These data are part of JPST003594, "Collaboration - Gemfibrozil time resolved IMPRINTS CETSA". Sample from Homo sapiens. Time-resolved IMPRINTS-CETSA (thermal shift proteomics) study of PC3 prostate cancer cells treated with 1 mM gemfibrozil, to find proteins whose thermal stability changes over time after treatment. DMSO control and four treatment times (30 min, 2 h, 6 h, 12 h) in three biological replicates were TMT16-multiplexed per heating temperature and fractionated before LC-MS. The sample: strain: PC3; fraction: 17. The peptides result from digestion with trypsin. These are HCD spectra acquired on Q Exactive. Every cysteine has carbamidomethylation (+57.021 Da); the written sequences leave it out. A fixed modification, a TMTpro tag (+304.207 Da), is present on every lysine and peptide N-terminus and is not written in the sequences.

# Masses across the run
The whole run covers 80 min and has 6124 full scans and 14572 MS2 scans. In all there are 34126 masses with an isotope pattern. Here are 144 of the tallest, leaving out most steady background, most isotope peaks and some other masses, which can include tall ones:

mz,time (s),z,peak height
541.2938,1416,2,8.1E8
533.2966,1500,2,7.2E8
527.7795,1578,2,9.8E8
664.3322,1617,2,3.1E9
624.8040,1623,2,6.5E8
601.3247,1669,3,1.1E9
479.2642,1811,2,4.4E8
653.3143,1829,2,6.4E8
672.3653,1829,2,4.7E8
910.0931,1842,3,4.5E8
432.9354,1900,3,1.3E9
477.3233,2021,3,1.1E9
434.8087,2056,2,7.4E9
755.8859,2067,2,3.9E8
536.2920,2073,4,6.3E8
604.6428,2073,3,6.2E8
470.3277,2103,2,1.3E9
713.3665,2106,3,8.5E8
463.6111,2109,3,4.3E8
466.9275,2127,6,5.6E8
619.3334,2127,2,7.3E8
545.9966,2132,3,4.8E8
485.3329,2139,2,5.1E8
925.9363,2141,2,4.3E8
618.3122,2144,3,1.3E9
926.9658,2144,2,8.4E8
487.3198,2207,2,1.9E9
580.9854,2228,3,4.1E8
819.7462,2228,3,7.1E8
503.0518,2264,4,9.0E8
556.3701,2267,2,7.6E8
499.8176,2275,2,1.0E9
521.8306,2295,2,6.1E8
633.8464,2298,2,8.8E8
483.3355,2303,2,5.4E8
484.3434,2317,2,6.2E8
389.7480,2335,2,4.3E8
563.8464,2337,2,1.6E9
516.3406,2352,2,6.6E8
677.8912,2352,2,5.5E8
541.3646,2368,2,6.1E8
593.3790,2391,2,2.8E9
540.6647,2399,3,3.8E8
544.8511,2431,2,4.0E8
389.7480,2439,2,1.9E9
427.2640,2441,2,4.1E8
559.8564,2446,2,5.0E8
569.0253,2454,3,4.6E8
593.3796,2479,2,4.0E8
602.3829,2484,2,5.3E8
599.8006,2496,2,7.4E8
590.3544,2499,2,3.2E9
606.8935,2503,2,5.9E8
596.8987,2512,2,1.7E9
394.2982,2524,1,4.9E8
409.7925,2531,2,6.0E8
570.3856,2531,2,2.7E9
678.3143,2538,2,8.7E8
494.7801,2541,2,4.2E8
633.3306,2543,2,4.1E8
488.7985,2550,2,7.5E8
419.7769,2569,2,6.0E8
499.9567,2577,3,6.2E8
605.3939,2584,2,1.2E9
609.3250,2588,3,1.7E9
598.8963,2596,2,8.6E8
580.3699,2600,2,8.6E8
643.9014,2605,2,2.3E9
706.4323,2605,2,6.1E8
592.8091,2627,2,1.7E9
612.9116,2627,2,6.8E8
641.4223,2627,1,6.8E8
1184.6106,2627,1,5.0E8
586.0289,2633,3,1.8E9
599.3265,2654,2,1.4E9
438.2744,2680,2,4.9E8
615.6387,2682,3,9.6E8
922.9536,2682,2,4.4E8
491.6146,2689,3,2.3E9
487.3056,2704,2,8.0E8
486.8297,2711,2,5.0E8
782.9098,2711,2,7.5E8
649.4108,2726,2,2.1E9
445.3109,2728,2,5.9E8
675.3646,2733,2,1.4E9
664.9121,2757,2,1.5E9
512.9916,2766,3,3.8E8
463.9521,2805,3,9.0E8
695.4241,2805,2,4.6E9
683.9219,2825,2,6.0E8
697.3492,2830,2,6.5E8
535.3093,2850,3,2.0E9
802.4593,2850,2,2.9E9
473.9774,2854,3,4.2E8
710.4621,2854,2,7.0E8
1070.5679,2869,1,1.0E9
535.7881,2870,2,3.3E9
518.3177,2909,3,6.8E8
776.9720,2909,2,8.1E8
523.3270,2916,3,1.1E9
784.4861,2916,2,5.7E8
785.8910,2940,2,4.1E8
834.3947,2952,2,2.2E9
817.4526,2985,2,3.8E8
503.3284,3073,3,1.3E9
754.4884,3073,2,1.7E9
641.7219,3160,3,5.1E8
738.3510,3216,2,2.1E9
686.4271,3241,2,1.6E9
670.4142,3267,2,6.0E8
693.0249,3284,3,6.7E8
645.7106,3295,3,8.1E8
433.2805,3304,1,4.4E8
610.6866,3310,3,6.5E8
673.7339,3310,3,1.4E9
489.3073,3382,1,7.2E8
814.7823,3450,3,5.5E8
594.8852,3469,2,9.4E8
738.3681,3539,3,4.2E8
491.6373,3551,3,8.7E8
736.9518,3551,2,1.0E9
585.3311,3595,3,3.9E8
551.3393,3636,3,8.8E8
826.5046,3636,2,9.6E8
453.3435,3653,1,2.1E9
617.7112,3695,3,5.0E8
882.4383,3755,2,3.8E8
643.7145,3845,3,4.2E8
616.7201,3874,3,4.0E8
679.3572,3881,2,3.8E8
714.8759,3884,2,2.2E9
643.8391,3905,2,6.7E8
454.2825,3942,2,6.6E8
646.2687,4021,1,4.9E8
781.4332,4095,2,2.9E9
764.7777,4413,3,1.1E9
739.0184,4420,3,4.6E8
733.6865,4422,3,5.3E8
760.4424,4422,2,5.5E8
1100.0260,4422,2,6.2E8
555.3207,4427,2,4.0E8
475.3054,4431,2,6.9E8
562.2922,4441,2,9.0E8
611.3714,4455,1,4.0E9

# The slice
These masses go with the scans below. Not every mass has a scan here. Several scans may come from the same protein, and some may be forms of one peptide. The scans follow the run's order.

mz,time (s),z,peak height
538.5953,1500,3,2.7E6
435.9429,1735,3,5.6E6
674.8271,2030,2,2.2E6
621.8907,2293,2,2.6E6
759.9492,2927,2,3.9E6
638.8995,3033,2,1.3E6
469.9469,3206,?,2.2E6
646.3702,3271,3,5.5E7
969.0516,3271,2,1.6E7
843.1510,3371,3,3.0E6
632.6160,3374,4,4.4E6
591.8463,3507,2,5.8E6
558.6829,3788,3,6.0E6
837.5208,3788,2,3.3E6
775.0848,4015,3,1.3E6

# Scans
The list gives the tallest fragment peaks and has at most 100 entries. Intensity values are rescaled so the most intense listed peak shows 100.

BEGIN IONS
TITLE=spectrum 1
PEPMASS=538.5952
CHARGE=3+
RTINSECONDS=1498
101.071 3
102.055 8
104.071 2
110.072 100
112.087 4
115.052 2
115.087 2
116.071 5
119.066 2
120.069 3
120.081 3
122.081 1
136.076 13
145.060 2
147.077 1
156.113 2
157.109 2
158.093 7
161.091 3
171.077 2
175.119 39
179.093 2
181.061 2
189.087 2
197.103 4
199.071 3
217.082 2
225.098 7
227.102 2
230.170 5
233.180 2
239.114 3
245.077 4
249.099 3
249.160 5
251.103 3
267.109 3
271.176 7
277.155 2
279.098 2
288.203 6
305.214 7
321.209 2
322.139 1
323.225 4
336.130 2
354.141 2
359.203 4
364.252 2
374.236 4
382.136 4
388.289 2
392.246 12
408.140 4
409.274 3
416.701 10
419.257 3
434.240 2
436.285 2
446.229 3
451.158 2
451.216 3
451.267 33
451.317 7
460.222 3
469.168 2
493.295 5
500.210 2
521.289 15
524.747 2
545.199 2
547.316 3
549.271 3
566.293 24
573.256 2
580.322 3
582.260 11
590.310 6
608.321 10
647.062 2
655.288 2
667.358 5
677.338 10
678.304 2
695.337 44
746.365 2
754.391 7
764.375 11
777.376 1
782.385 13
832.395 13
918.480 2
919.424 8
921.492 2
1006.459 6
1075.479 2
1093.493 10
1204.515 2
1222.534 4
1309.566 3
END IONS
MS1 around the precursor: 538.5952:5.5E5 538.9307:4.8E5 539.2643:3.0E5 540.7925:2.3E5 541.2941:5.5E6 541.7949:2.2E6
Assignments:
mz,ion
175.119,y1 +R
288.203,y2 +I
451.267,y3 +Y
566.293,y4 +D
695.337,y5 +E
832.395,y6 +H
416.701,y6++
919.424,y7 +S
1006.459,y8 +S
1093.493,y9 +S
1222.534,y10 +E
392.246,b1 +S
521.289,b2 +E
608.321,b3 +S
782.385,b5 +SS
460.222,b6++ +H
524.747,b7++ +E
582.260,b8++ +D
157.109,y1-H2O
158.093,y1-NH3
271.176,y2-NH3
434.240,y3-NH3
549.271,y4-NH3
678.304,y5-NH3
1075.479,y9-H2O
1204.515,y10-H2O
590.310,b3-H2O
677.338,b4-H2O
764.375,b5-H2O
451.216,b6-H2O++
573.256,b8-H2O++
364.252,a1
493.295,a2
580.322,a3
754.391,a5
189.087,internal-ES-CO
197.103,internal-SH-CO
199.071,internal-ES-H2O
217.082,internal-ES
225.098,internal-SH
239.114,internal-HE-CO
245.077,internal-ED
249.099,internal-HE-H2O
249.160,internal-YI-CO
251.103,internal-DY-CO
267.109,internal-HE
277.155,internal-YI
279.098,internal-DY
336.130,internal-SHE-H2O
354.141,internal-SHE
382.136,internal-HED
408.140,internal-EDY
469.168,internal-SHED
545.199,internal-HEDY
102.055,imm E
110.072,imm H
112.087,imm R-NH3
136.076,imm Y
305.214,whole tag
Putative peptide: SESSSHEDYIR (99%)
From: Biliverdin reductase A (BLVRA, P53004)

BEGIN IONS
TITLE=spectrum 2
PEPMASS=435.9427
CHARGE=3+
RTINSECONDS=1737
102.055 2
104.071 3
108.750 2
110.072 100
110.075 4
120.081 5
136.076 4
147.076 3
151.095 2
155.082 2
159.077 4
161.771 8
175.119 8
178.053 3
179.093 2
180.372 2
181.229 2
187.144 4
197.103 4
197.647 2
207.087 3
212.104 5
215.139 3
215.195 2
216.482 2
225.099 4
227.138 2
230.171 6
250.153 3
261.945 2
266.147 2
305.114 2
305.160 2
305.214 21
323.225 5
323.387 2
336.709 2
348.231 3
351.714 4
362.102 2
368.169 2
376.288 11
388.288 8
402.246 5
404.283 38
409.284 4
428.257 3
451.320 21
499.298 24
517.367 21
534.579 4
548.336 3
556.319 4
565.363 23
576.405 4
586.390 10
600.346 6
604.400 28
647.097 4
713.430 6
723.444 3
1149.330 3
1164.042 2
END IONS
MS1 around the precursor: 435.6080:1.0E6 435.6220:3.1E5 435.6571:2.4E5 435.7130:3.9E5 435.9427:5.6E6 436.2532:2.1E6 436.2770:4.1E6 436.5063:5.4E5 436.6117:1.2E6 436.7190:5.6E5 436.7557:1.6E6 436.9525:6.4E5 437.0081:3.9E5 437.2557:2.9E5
Assignments: none made
Putative peptide: none found

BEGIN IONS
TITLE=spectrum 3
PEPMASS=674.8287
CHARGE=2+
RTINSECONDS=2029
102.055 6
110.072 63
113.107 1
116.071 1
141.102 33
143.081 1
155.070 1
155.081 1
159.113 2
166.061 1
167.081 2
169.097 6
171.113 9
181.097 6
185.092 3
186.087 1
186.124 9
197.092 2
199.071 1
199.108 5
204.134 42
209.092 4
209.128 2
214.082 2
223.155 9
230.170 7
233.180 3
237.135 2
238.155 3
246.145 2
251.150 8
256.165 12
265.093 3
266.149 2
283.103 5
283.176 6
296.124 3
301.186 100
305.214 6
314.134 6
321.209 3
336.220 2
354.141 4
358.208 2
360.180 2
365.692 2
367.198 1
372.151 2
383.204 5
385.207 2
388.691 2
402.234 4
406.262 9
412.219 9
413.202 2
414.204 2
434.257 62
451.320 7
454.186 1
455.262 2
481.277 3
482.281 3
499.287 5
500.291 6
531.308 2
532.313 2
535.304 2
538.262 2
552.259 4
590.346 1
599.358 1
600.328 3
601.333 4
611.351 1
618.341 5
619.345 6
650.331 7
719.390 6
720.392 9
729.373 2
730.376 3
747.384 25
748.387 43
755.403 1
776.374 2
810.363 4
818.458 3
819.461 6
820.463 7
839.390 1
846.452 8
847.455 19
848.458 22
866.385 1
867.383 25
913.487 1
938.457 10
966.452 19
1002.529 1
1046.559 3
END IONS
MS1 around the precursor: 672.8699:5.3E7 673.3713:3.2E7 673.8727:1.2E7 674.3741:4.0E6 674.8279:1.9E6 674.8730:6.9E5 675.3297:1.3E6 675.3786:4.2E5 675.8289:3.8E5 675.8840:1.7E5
Assignments:
mz,ion
246.145,y2 +IN
383.204,y3 +H
434.257,b1 +E
535.304,b2 +T
650.331,b3 +D
810.363,b4 +C
867.383,b5 +G
966.452,b6 +V
552.259,b7++ +H
406.262,a1
839.390,a5
938.457,a6
454.186,internal-CGVH
102.055,imm E
110.072,imm H
305.214,whole tag
Putative peptide: ETDCGVHIN (98%)
From: Glutamine--fructose-6-phosphate aminotransferase [isomerizing] 1 (GFPT1, Q06210) (or a close relative)

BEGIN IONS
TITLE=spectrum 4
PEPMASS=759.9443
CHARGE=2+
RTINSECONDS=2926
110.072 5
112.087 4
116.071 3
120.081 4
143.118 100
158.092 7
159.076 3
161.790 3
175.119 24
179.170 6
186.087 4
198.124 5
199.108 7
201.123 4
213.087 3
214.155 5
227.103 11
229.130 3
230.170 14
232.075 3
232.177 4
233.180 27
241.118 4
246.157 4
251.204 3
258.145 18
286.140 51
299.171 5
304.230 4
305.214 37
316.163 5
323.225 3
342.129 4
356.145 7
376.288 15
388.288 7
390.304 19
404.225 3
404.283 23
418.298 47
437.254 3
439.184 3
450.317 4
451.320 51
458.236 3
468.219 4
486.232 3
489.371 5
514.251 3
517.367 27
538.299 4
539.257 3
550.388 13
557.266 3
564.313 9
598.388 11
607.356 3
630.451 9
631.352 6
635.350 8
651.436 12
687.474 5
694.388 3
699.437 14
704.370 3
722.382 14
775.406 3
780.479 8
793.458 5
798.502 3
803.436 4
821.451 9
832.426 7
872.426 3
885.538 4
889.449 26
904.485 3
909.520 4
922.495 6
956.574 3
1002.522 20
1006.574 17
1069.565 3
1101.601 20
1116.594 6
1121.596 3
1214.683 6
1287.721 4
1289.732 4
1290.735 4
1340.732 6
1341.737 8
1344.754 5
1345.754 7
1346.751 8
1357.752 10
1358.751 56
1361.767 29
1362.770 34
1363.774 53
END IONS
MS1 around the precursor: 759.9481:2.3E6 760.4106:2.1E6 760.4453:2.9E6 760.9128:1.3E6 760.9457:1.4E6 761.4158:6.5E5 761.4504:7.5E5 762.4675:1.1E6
Assignments:
mz,ion
175.119,y1 +R
246.157,y2 +A
404.225,y4 +AS
631.352,y7 +GGL
775.406,y9 +GS
832.426,y10 +G
889.449,y11 +G
1101.601,y13 +VI
418.298,b1 +L
517.367,b2 +V
630.451,b3 +I
687.474,b4 +G
158.092,y1-NH3
229.130,y2-NH3
316.163,y3-NH3
872.426,y11-NH3
390.304,a1
489.371,a2
299.171,internal-GGLA
112.087,imm R-NH3
305.214,whole tag
Putative peptide: LVIGGGSGGLASAR (90%)
From: Glutathione reductase, mitochondrial (GSR, P00390)

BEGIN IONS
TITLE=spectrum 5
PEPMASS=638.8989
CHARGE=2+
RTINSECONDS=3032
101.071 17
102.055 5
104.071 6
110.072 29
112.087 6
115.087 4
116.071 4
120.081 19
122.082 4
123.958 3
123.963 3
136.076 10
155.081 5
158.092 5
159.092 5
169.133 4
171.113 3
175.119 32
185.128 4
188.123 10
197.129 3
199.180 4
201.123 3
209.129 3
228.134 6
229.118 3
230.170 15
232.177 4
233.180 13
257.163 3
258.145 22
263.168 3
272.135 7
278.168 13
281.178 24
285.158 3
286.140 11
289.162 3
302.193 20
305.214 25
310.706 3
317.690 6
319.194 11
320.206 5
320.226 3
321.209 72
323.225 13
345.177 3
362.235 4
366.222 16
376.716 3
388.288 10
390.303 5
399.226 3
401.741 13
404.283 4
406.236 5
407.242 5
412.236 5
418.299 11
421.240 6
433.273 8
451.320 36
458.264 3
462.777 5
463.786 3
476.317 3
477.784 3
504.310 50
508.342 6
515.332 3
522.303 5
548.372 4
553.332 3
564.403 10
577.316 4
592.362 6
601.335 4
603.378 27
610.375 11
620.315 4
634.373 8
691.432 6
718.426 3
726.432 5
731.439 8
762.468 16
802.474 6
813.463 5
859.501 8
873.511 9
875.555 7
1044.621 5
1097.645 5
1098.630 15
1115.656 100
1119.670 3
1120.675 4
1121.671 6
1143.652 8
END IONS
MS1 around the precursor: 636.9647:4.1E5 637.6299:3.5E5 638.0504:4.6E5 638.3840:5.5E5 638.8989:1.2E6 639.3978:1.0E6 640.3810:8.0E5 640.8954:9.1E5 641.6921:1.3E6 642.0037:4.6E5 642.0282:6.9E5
Assignments:
mz,ion
175.119,y1 +R
289.162,y2 +N
515.332,y4 +LI
859.501,y8
418.299,b1 +L
592.362,b3 +SS
691.432,b4 +V
762.468,b5 +A
875.555,b6 +L
158.092,y1-NH3
272.135,y2-NH3
390.303,a1
112.087,imm R-NH3
305.214,whole tag
Putative peptide: LSSVALINR (85%) or something unlisted (15%)
From: Ras GTPase-activating-like protein IQGAP1 (IQGAP1, P46940)

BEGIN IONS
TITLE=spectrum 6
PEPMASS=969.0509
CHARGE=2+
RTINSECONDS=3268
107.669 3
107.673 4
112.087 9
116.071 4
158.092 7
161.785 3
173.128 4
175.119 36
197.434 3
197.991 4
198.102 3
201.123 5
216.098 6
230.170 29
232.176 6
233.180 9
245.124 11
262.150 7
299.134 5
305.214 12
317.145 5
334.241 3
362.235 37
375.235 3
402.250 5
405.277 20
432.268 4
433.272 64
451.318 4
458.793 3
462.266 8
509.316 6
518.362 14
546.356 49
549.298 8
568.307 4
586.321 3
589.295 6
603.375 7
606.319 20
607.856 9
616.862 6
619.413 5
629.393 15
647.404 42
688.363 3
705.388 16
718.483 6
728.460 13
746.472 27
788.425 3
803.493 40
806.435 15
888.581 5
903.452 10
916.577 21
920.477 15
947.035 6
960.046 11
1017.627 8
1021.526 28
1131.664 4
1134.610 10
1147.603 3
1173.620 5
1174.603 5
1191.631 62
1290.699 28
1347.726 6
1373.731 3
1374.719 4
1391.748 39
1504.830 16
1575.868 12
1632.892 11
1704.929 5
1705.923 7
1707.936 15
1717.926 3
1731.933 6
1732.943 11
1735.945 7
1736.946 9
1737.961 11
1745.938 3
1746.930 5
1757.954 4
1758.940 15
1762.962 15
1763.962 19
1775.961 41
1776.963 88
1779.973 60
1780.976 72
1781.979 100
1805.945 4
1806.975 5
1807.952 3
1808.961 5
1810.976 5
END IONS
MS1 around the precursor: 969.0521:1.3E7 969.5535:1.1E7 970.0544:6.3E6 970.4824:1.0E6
Assignments:
mz,ion
175.119,y1 +R
262.150,y2 +S
375.235,y3 +I
462.266,y4 +S
549.298,y5 +S
606.319,y6 +G
705.388,y7 +V
806.435,y8 +T
920.477,y9 +N
1021.526,y10 +T
1134.610,y11 +I
1191.631,y12 +G
1290.699,y13 +V
1391.748,y14 +T
1504.830,y15 +L
1575.868,y16 +A
362.235,b1 +G
433.272,b2 +A
546.356,b3 +L
647.404,b4 +T
746.472,b5 +V
803.493,b6 +G
916.577,b7 +I
1017.627,b8 +T
1131.664,b9 +N
158.092,y1-NH3
245.124,y2-NH3
589.295,y6-NH3
688.363,y7-NH3
903.452,y9-NH3
1173.620,y12-H2O
1174.603,y12-NH3
1373.731,y14-H2O
1374.719,y14-NH3
629.393,b4-H2O
728.460,b5-H2O
334.241,a1
405.277,a2
518.362,a3
619.413,a4
888.581,a7
960.046,precursor-H2O++
173.128,internal-TV-CO
201.123,internal-TV
216.098,internal-TN
299.134,internal-TNT-H2O
317.145,internal-TNT
112.087,imm R-NH3
305.214,whole tag
Putative peptide: GALTVGITNTVGSSISR (99%)
From: Glutamine--fructose-6-phosphate aminotransferase [isomerizing] 1 (GFPT1, Q06210)

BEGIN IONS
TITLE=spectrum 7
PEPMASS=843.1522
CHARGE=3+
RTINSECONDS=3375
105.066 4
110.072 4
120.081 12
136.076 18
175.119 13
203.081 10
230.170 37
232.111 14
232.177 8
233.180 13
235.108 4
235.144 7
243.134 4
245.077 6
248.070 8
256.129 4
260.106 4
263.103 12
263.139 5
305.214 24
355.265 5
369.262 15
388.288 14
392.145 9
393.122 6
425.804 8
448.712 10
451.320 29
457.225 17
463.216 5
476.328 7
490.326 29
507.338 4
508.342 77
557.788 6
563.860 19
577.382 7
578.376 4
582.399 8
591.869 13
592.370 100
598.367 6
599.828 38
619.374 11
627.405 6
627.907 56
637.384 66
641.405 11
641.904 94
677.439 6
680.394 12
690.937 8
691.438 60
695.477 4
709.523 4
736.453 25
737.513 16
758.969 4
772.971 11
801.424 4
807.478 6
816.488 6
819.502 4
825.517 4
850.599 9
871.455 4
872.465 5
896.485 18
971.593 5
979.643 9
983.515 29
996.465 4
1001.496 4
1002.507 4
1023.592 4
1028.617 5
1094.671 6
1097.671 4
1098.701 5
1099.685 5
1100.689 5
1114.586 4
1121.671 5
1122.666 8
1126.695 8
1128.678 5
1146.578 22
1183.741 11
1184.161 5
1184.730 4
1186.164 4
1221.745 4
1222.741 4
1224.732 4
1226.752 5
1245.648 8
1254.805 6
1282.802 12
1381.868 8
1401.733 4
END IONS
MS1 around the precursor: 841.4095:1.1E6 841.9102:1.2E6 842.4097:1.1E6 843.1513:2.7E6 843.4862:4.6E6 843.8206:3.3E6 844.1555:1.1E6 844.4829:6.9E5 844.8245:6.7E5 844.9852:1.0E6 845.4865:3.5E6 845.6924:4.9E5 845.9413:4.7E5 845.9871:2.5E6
Assignments:
mz,ion
451.320,y1 +K
508.342,y2 +G
637.384,y3 +E
736.453,y4 +V
896.485,y5 +C
983.515,y6 +S
1146.578,y7 +Y
1245.648,y8 +V
1401.733,y10 +GV
737.513,b1 +K
369.262,b1++
850.599,b2 +I
425.804,b2++
979.643,b3 +E
490.326,b3++
563.860,b4++ +F
1183.741,b5 +G
592.370,b5++
1282.802,b6 +V
641.904,b6++
1381.868,b7 +V
691.438,b7++
772.971,b8++ +Y
816.488,b9++ +S
619.374,y3-H2O
807.478,b9-H2O++
709.523,a1
1254.805,a6
232.111,internal-CV-CO
235.144,internal-VY-CO
243.134,internal-IE
248.070,internal-SC
260.106,internal-CV
263.139,internal-VY
120.081,imm F
136.076,imm Y
305.214,whole tag
Putative peptide: KIEFGVVYSCVEGK (99%)
From: Inositol monophosphatase 1 (IMPA1, P29218)

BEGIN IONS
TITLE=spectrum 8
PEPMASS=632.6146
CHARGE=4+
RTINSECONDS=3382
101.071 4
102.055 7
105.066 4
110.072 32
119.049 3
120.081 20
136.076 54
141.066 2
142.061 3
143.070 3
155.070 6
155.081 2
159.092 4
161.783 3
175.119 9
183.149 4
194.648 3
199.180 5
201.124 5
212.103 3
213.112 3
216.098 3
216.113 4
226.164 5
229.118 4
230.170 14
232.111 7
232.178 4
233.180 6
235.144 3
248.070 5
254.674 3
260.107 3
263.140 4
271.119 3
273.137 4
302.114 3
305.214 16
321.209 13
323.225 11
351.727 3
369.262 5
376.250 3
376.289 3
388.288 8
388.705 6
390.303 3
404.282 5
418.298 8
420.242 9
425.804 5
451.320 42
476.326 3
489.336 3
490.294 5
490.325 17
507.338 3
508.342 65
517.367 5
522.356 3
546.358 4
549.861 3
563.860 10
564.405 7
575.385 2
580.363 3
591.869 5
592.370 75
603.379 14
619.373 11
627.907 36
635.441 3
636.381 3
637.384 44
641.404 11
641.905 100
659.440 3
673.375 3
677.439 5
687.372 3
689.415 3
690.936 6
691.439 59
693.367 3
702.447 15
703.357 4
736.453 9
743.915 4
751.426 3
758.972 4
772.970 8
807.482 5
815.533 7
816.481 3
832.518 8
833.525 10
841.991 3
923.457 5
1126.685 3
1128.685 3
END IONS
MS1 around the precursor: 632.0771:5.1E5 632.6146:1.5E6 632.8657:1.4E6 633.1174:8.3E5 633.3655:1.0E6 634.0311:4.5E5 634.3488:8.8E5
The same neutral mass as scan 7, in a different charge state and at about the same time. Shared peaks include scan 7's b6++, b7++, b8++, b9++, y1, y2, y3 and y4.
Assignments:
mz,ion
451.320,y1 +K
226.164,y1++
508.342,y2 +G
254.674,y2++
637.384,y3 +E
736.453,y4 +V
369.262,b1++ +K
425.804,b2++ +I
490.325,b3++ +E
563.860,b4++ +F
592.370,b5++ +G
641.905,b6++ +V
691.439,b7++ +V
772.970,b8++ +Y
816.481,b9++ +S
619.373,y3-H2O
807.482,b9-H2O++
201.124,internal-VE-CO
229.118,internal-VE
232.111,internal-CV-CO
235.144,internal-VY-CO
248.070,internal-SC
260.107,internal-CV
263.140,internal-VY
102.055,imm E
120.081,imm F
136.076,imm Y
305.214,whole tag
Putative peptide: KIEFGVVYSCVEGK (99%)
From: Inositol monophosphatase 1 (IMPA1, P29218)

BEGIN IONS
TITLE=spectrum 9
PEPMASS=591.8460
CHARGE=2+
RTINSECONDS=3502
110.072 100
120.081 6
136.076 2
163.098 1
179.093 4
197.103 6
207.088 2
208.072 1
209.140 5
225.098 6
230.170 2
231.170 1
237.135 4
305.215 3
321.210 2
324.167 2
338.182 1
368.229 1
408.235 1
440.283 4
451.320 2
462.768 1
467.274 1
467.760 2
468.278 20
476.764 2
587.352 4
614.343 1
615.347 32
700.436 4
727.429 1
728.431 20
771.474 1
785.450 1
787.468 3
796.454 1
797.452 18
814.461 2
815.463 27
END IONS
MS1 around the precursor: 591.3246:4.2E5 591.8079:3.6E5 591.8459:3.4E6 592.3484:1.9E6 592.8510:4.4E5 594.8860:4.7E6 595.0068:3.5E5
Assignments:
mz,ion
231.170,y2 +VL
368.229,y3 +H
468.278,b1 +Y
615.347,b2 +F
728.431,b3 +I
815.463,b4 +S
476.764,b5++ +H
797.452,b4-H2O
467.760,b5-H2O++
440.283,a1
587.352,a2
700.436,a3
787.468,a4
197.103,internal-SH-CO
207.088,internal-SH-H2O
209.140,internal-HV-CO
225.098,internal-SH
237.135,internal-HV
324.167,internal-SHV
338.182,internal-ISH
110.072,imm H
120.081,imm F
136.076,imm Y
305.215,whole tag
Putative peptide: YFISHVL (90%)
From: Ribonucleoside-diphosphate reductase subunit M2 (RRM2, P31350)

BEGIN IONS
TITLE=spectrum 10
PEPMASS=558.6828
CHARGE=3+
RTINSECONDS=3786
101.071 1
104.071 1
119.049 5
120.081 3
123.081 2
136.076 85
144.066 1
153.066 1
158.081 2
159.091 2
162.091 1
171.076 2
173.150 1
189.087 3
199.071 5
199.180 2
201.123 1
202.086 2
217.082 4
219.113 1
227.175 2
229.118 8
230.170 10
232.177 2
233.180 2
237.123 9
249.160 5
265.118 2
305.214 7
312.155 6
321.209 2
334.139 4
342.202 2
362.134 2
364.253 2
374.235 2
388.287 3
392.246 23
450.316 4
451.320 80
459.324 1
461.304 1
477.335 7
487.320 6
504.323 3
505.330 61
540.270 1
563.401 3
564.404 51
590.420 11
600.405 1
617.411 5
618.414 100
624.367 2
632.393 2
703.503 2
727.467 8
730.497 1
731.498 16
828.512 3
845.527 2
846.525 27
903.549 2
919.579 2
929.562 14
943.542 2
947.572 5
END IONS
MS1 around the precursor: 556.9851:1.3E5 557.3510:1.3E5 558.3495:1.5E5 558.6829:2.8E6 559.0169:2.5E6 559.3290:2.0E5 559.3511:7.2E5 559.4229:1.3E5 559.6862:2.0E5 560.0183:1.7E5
Assignments:
mz,ion
451.320,y1 +K
564.404,y2 +I
727.467,y3 +Y
828.512,y4 +T
943.542,y5 +D
392.246,b1 +S
505.330,b2 +L
618.414,b3 +L
731.498,b4 +I
846.525,b5 +D
947.572,b6 +T
487.320,b2-H2O
600.405,b3-H2O
929.562,b6-H2O
364.253,a1
477.335,a2
590.420,a3
703.503,a4
919.579,a6
189.087,internal-DT-CO
199.071,internal-DT-H2O
199.180,internal-LL-CO
201.123,internal-ID-CO
217.082,internal-DT
227.175,internal-LL
229.118,internal-ID
237.123,internal-TY-CO
265.118,internal-TY
342.202,internal-LID
136.076,imm Y
305.214,whole tag
Putative peptide: SLLIDTYIK (99%)
From: Ribonucleoside-diphosphate reductase subunit M2 (RRM2, P31350)

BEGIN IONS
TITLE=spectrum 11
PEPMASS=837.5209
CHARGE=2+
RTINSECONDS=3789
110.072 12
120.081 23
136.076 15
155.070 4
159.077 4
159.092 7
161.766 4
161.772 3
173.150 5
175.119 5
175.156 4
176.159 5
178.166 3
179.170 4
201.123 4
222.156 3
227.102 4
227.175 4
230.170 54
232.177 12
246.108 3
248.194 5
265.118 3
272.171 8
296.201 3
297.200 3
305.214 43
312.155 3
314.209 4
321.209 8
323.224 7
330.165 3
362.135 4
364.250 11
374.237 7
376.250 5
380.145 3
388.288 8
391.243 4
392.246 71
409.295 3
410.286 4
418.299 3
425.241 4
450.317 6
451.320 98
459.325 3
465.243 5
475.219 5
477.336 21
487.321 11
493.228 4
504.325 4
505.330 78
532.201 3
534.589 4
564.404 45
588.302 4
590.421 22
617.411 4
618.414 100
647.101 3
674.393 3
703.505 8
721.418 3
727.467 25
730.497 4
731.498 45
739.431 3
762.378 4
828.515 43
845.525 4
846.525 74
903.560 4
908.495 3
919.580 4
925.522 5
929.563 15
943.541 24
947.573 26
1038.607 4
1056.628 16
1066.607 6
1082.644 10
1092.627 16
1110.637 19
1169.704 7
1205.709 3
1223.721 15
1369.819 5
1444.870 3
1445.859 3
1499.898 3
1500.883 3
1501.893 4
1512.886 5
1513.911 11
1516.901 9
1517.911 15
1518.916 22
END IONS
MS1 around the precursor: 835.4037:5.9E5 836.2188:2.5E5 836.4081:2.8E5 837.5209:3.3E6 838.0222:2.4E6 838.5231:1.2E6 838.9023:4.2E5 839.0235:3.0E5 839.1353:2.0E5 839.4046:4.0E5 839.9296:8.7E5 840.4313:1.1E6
Same neutral mass as scan 10, at another charge and at about the same time. Shared peaks include that scan's b4, b5, b6, y1, y2, y3, y4 and y5.
Assignments:
mz,ion
451.320,y1 +K
564.404,y2 +I
727.467,y3 +Y
828.515,y4 +T
943.541,y5 +D
1056.628,y6 +I
1169.704,y7 +L
392.246,b1 +S
505.330,b2 +L
618.414,b3 +L
731.498,b4 +I
846.525,b5 +D
947.573,b6 +T
1110.637,b7 +Y
1223.721,b8 +I
925.522,y5-H2O
1038.607,y6-H2O
487.321,b2-H2O
929.563,b6-H2O
1092.627,b7-H2O
1205.709,b8-H2O
364.250,a1
477.336,a2
590.421,a3
703.505,a4
919.580,a6
1082.644,a7
227.175,internal-LL
265.118,internal-TY
312.155,internal-IDT-H2O
330.165,internal-IDT
362.135,internal-DTY-H2O
380.145,internal-DTY
493.228,internal-IDTY
136.076,imm Y
305.214,whole tag
Putative peptide: SLLIDTYIK (99%)
From: Ribonucleoside-diphosphate reductase subunit M2 (RRM2, P31350)

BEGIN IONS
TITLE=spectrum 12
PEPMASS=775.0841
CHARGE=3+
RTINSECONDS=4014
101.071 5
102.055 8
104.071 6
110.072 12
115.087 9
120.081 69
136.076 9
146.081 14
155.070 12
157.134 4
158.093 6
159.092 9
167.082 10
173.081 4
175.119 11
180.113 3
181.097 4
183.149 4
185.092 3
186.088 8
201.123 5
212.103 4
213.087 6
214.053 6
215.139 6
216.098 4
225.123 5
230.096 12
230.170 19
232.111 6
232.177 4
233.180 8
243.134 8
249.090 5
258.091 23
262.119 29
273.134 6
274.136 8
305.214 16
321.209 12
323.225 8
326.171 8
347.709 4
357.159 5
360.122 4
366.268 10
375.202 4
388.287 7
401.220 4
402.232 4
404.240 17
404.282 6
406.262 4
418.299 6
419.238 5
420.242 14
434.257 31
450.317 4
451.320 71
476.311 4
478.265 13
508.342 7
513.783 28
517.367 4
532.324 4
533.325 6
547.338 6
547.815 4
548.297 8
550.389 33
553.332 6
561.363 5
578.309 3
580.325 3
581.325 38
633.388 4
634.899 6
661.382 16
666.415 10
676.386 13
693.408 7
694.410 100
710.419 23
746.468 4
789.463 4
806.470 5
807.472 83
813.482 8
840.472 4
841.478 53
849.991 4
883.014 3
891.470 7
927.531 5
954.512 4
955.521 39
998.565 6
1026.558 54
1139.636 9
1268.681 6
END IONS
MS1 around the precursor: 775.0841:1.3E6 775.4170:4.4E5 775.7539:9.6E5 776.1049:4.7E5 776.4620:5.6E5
Assignments:
mz,ion
451.320,y1 +K
550.389,y2 +V
710.419,y3 +C
807.472,y4 +P
404.240,y4++
954.512,y5 +M[Oxidation]
434.257,b1 +E
581.325,b2 +F
694.410,b3 +L
841.478,b4 +F
955.521,b5 +N
1026.558,b6 +A
1139.636,b7 +I
1268.681,b8 +E
789.463,y4-H2O
406.262,a1
553.332,a2
666.415,a3
813.482,a4
927.531,a5
998.565,a6
158.093,internal-NA-CO
186.088,internal-NA
215.139,internal-IE-CO
225.123,internal-IE-H2O
230.096,internal-PC-CO
243.134,internal-IE
249.090,internal-TM[Oxidation]
258.091,internal-PC
262.119,internal-FN
357.159,internal-PCV
375.202,internal-LFN
102.055,imm E
120.081,imm F
305.214,whole tag
Putative peptide: EFLFNAIETM[Oxidation]PCVK (99%)
From: Ribonucleoside-diphosphate reductase subunit M2 (RRM2, P31350)

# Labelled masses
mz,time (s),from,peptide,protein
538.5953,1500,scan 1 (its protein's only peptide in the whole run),SESSSHEDYIR,BLVRA (rests on one peptide)
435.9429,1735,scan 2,not assigned,-
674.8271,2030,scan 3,ETDCGVHIN,GFPT1 (or a close relative)
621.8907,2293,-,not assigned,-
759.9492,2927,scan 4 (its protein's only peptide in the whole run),LVIGGGSGGLASAR,GSR (rests on one peptide)
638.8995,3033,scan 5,LSSVALINR,IQGAP1
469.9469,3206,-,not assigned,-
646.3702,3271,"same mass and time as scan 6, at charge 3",GALTVGITNTVGSSISR,GFPT1
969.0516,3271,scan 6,GALTVGITNTVGSSISR,GFPT1
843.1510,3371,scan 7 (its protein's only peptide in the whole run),KIEFGVVYSCVEGK,IMPA1 (rests on one peptide)
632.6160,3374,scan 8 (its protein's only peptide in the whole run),KIEFGVVYSCVEGK,IMPA1 (rests on one peptide)
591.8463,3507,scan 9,YFISHVL,RRM2
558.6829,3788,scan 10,SLLIDTYIK,RRM2
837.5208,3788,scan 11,SLLIDTYIK,RRM2
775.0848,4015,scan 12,EFLFNAIETM[Oxidation]PCVK,RRM2

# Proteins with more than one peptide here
- Scans 3 and 6: 2 peptides of Glutamine--fructose-6-phosphate aminotransferase [isomerizing] 1 (GFPT1, Q06210). These scans cover residues 458-483 of its 699 residues. 1 of the peptides could also come from a close relative.
- Scans 9, 10, 11 and 12: 3 peptides of Ribonucleoside-diphosphate reductase subunit M2 (RRM2, P31350). These scans cover residues 125-131, 177-185 and 191-204 of its 389 residues.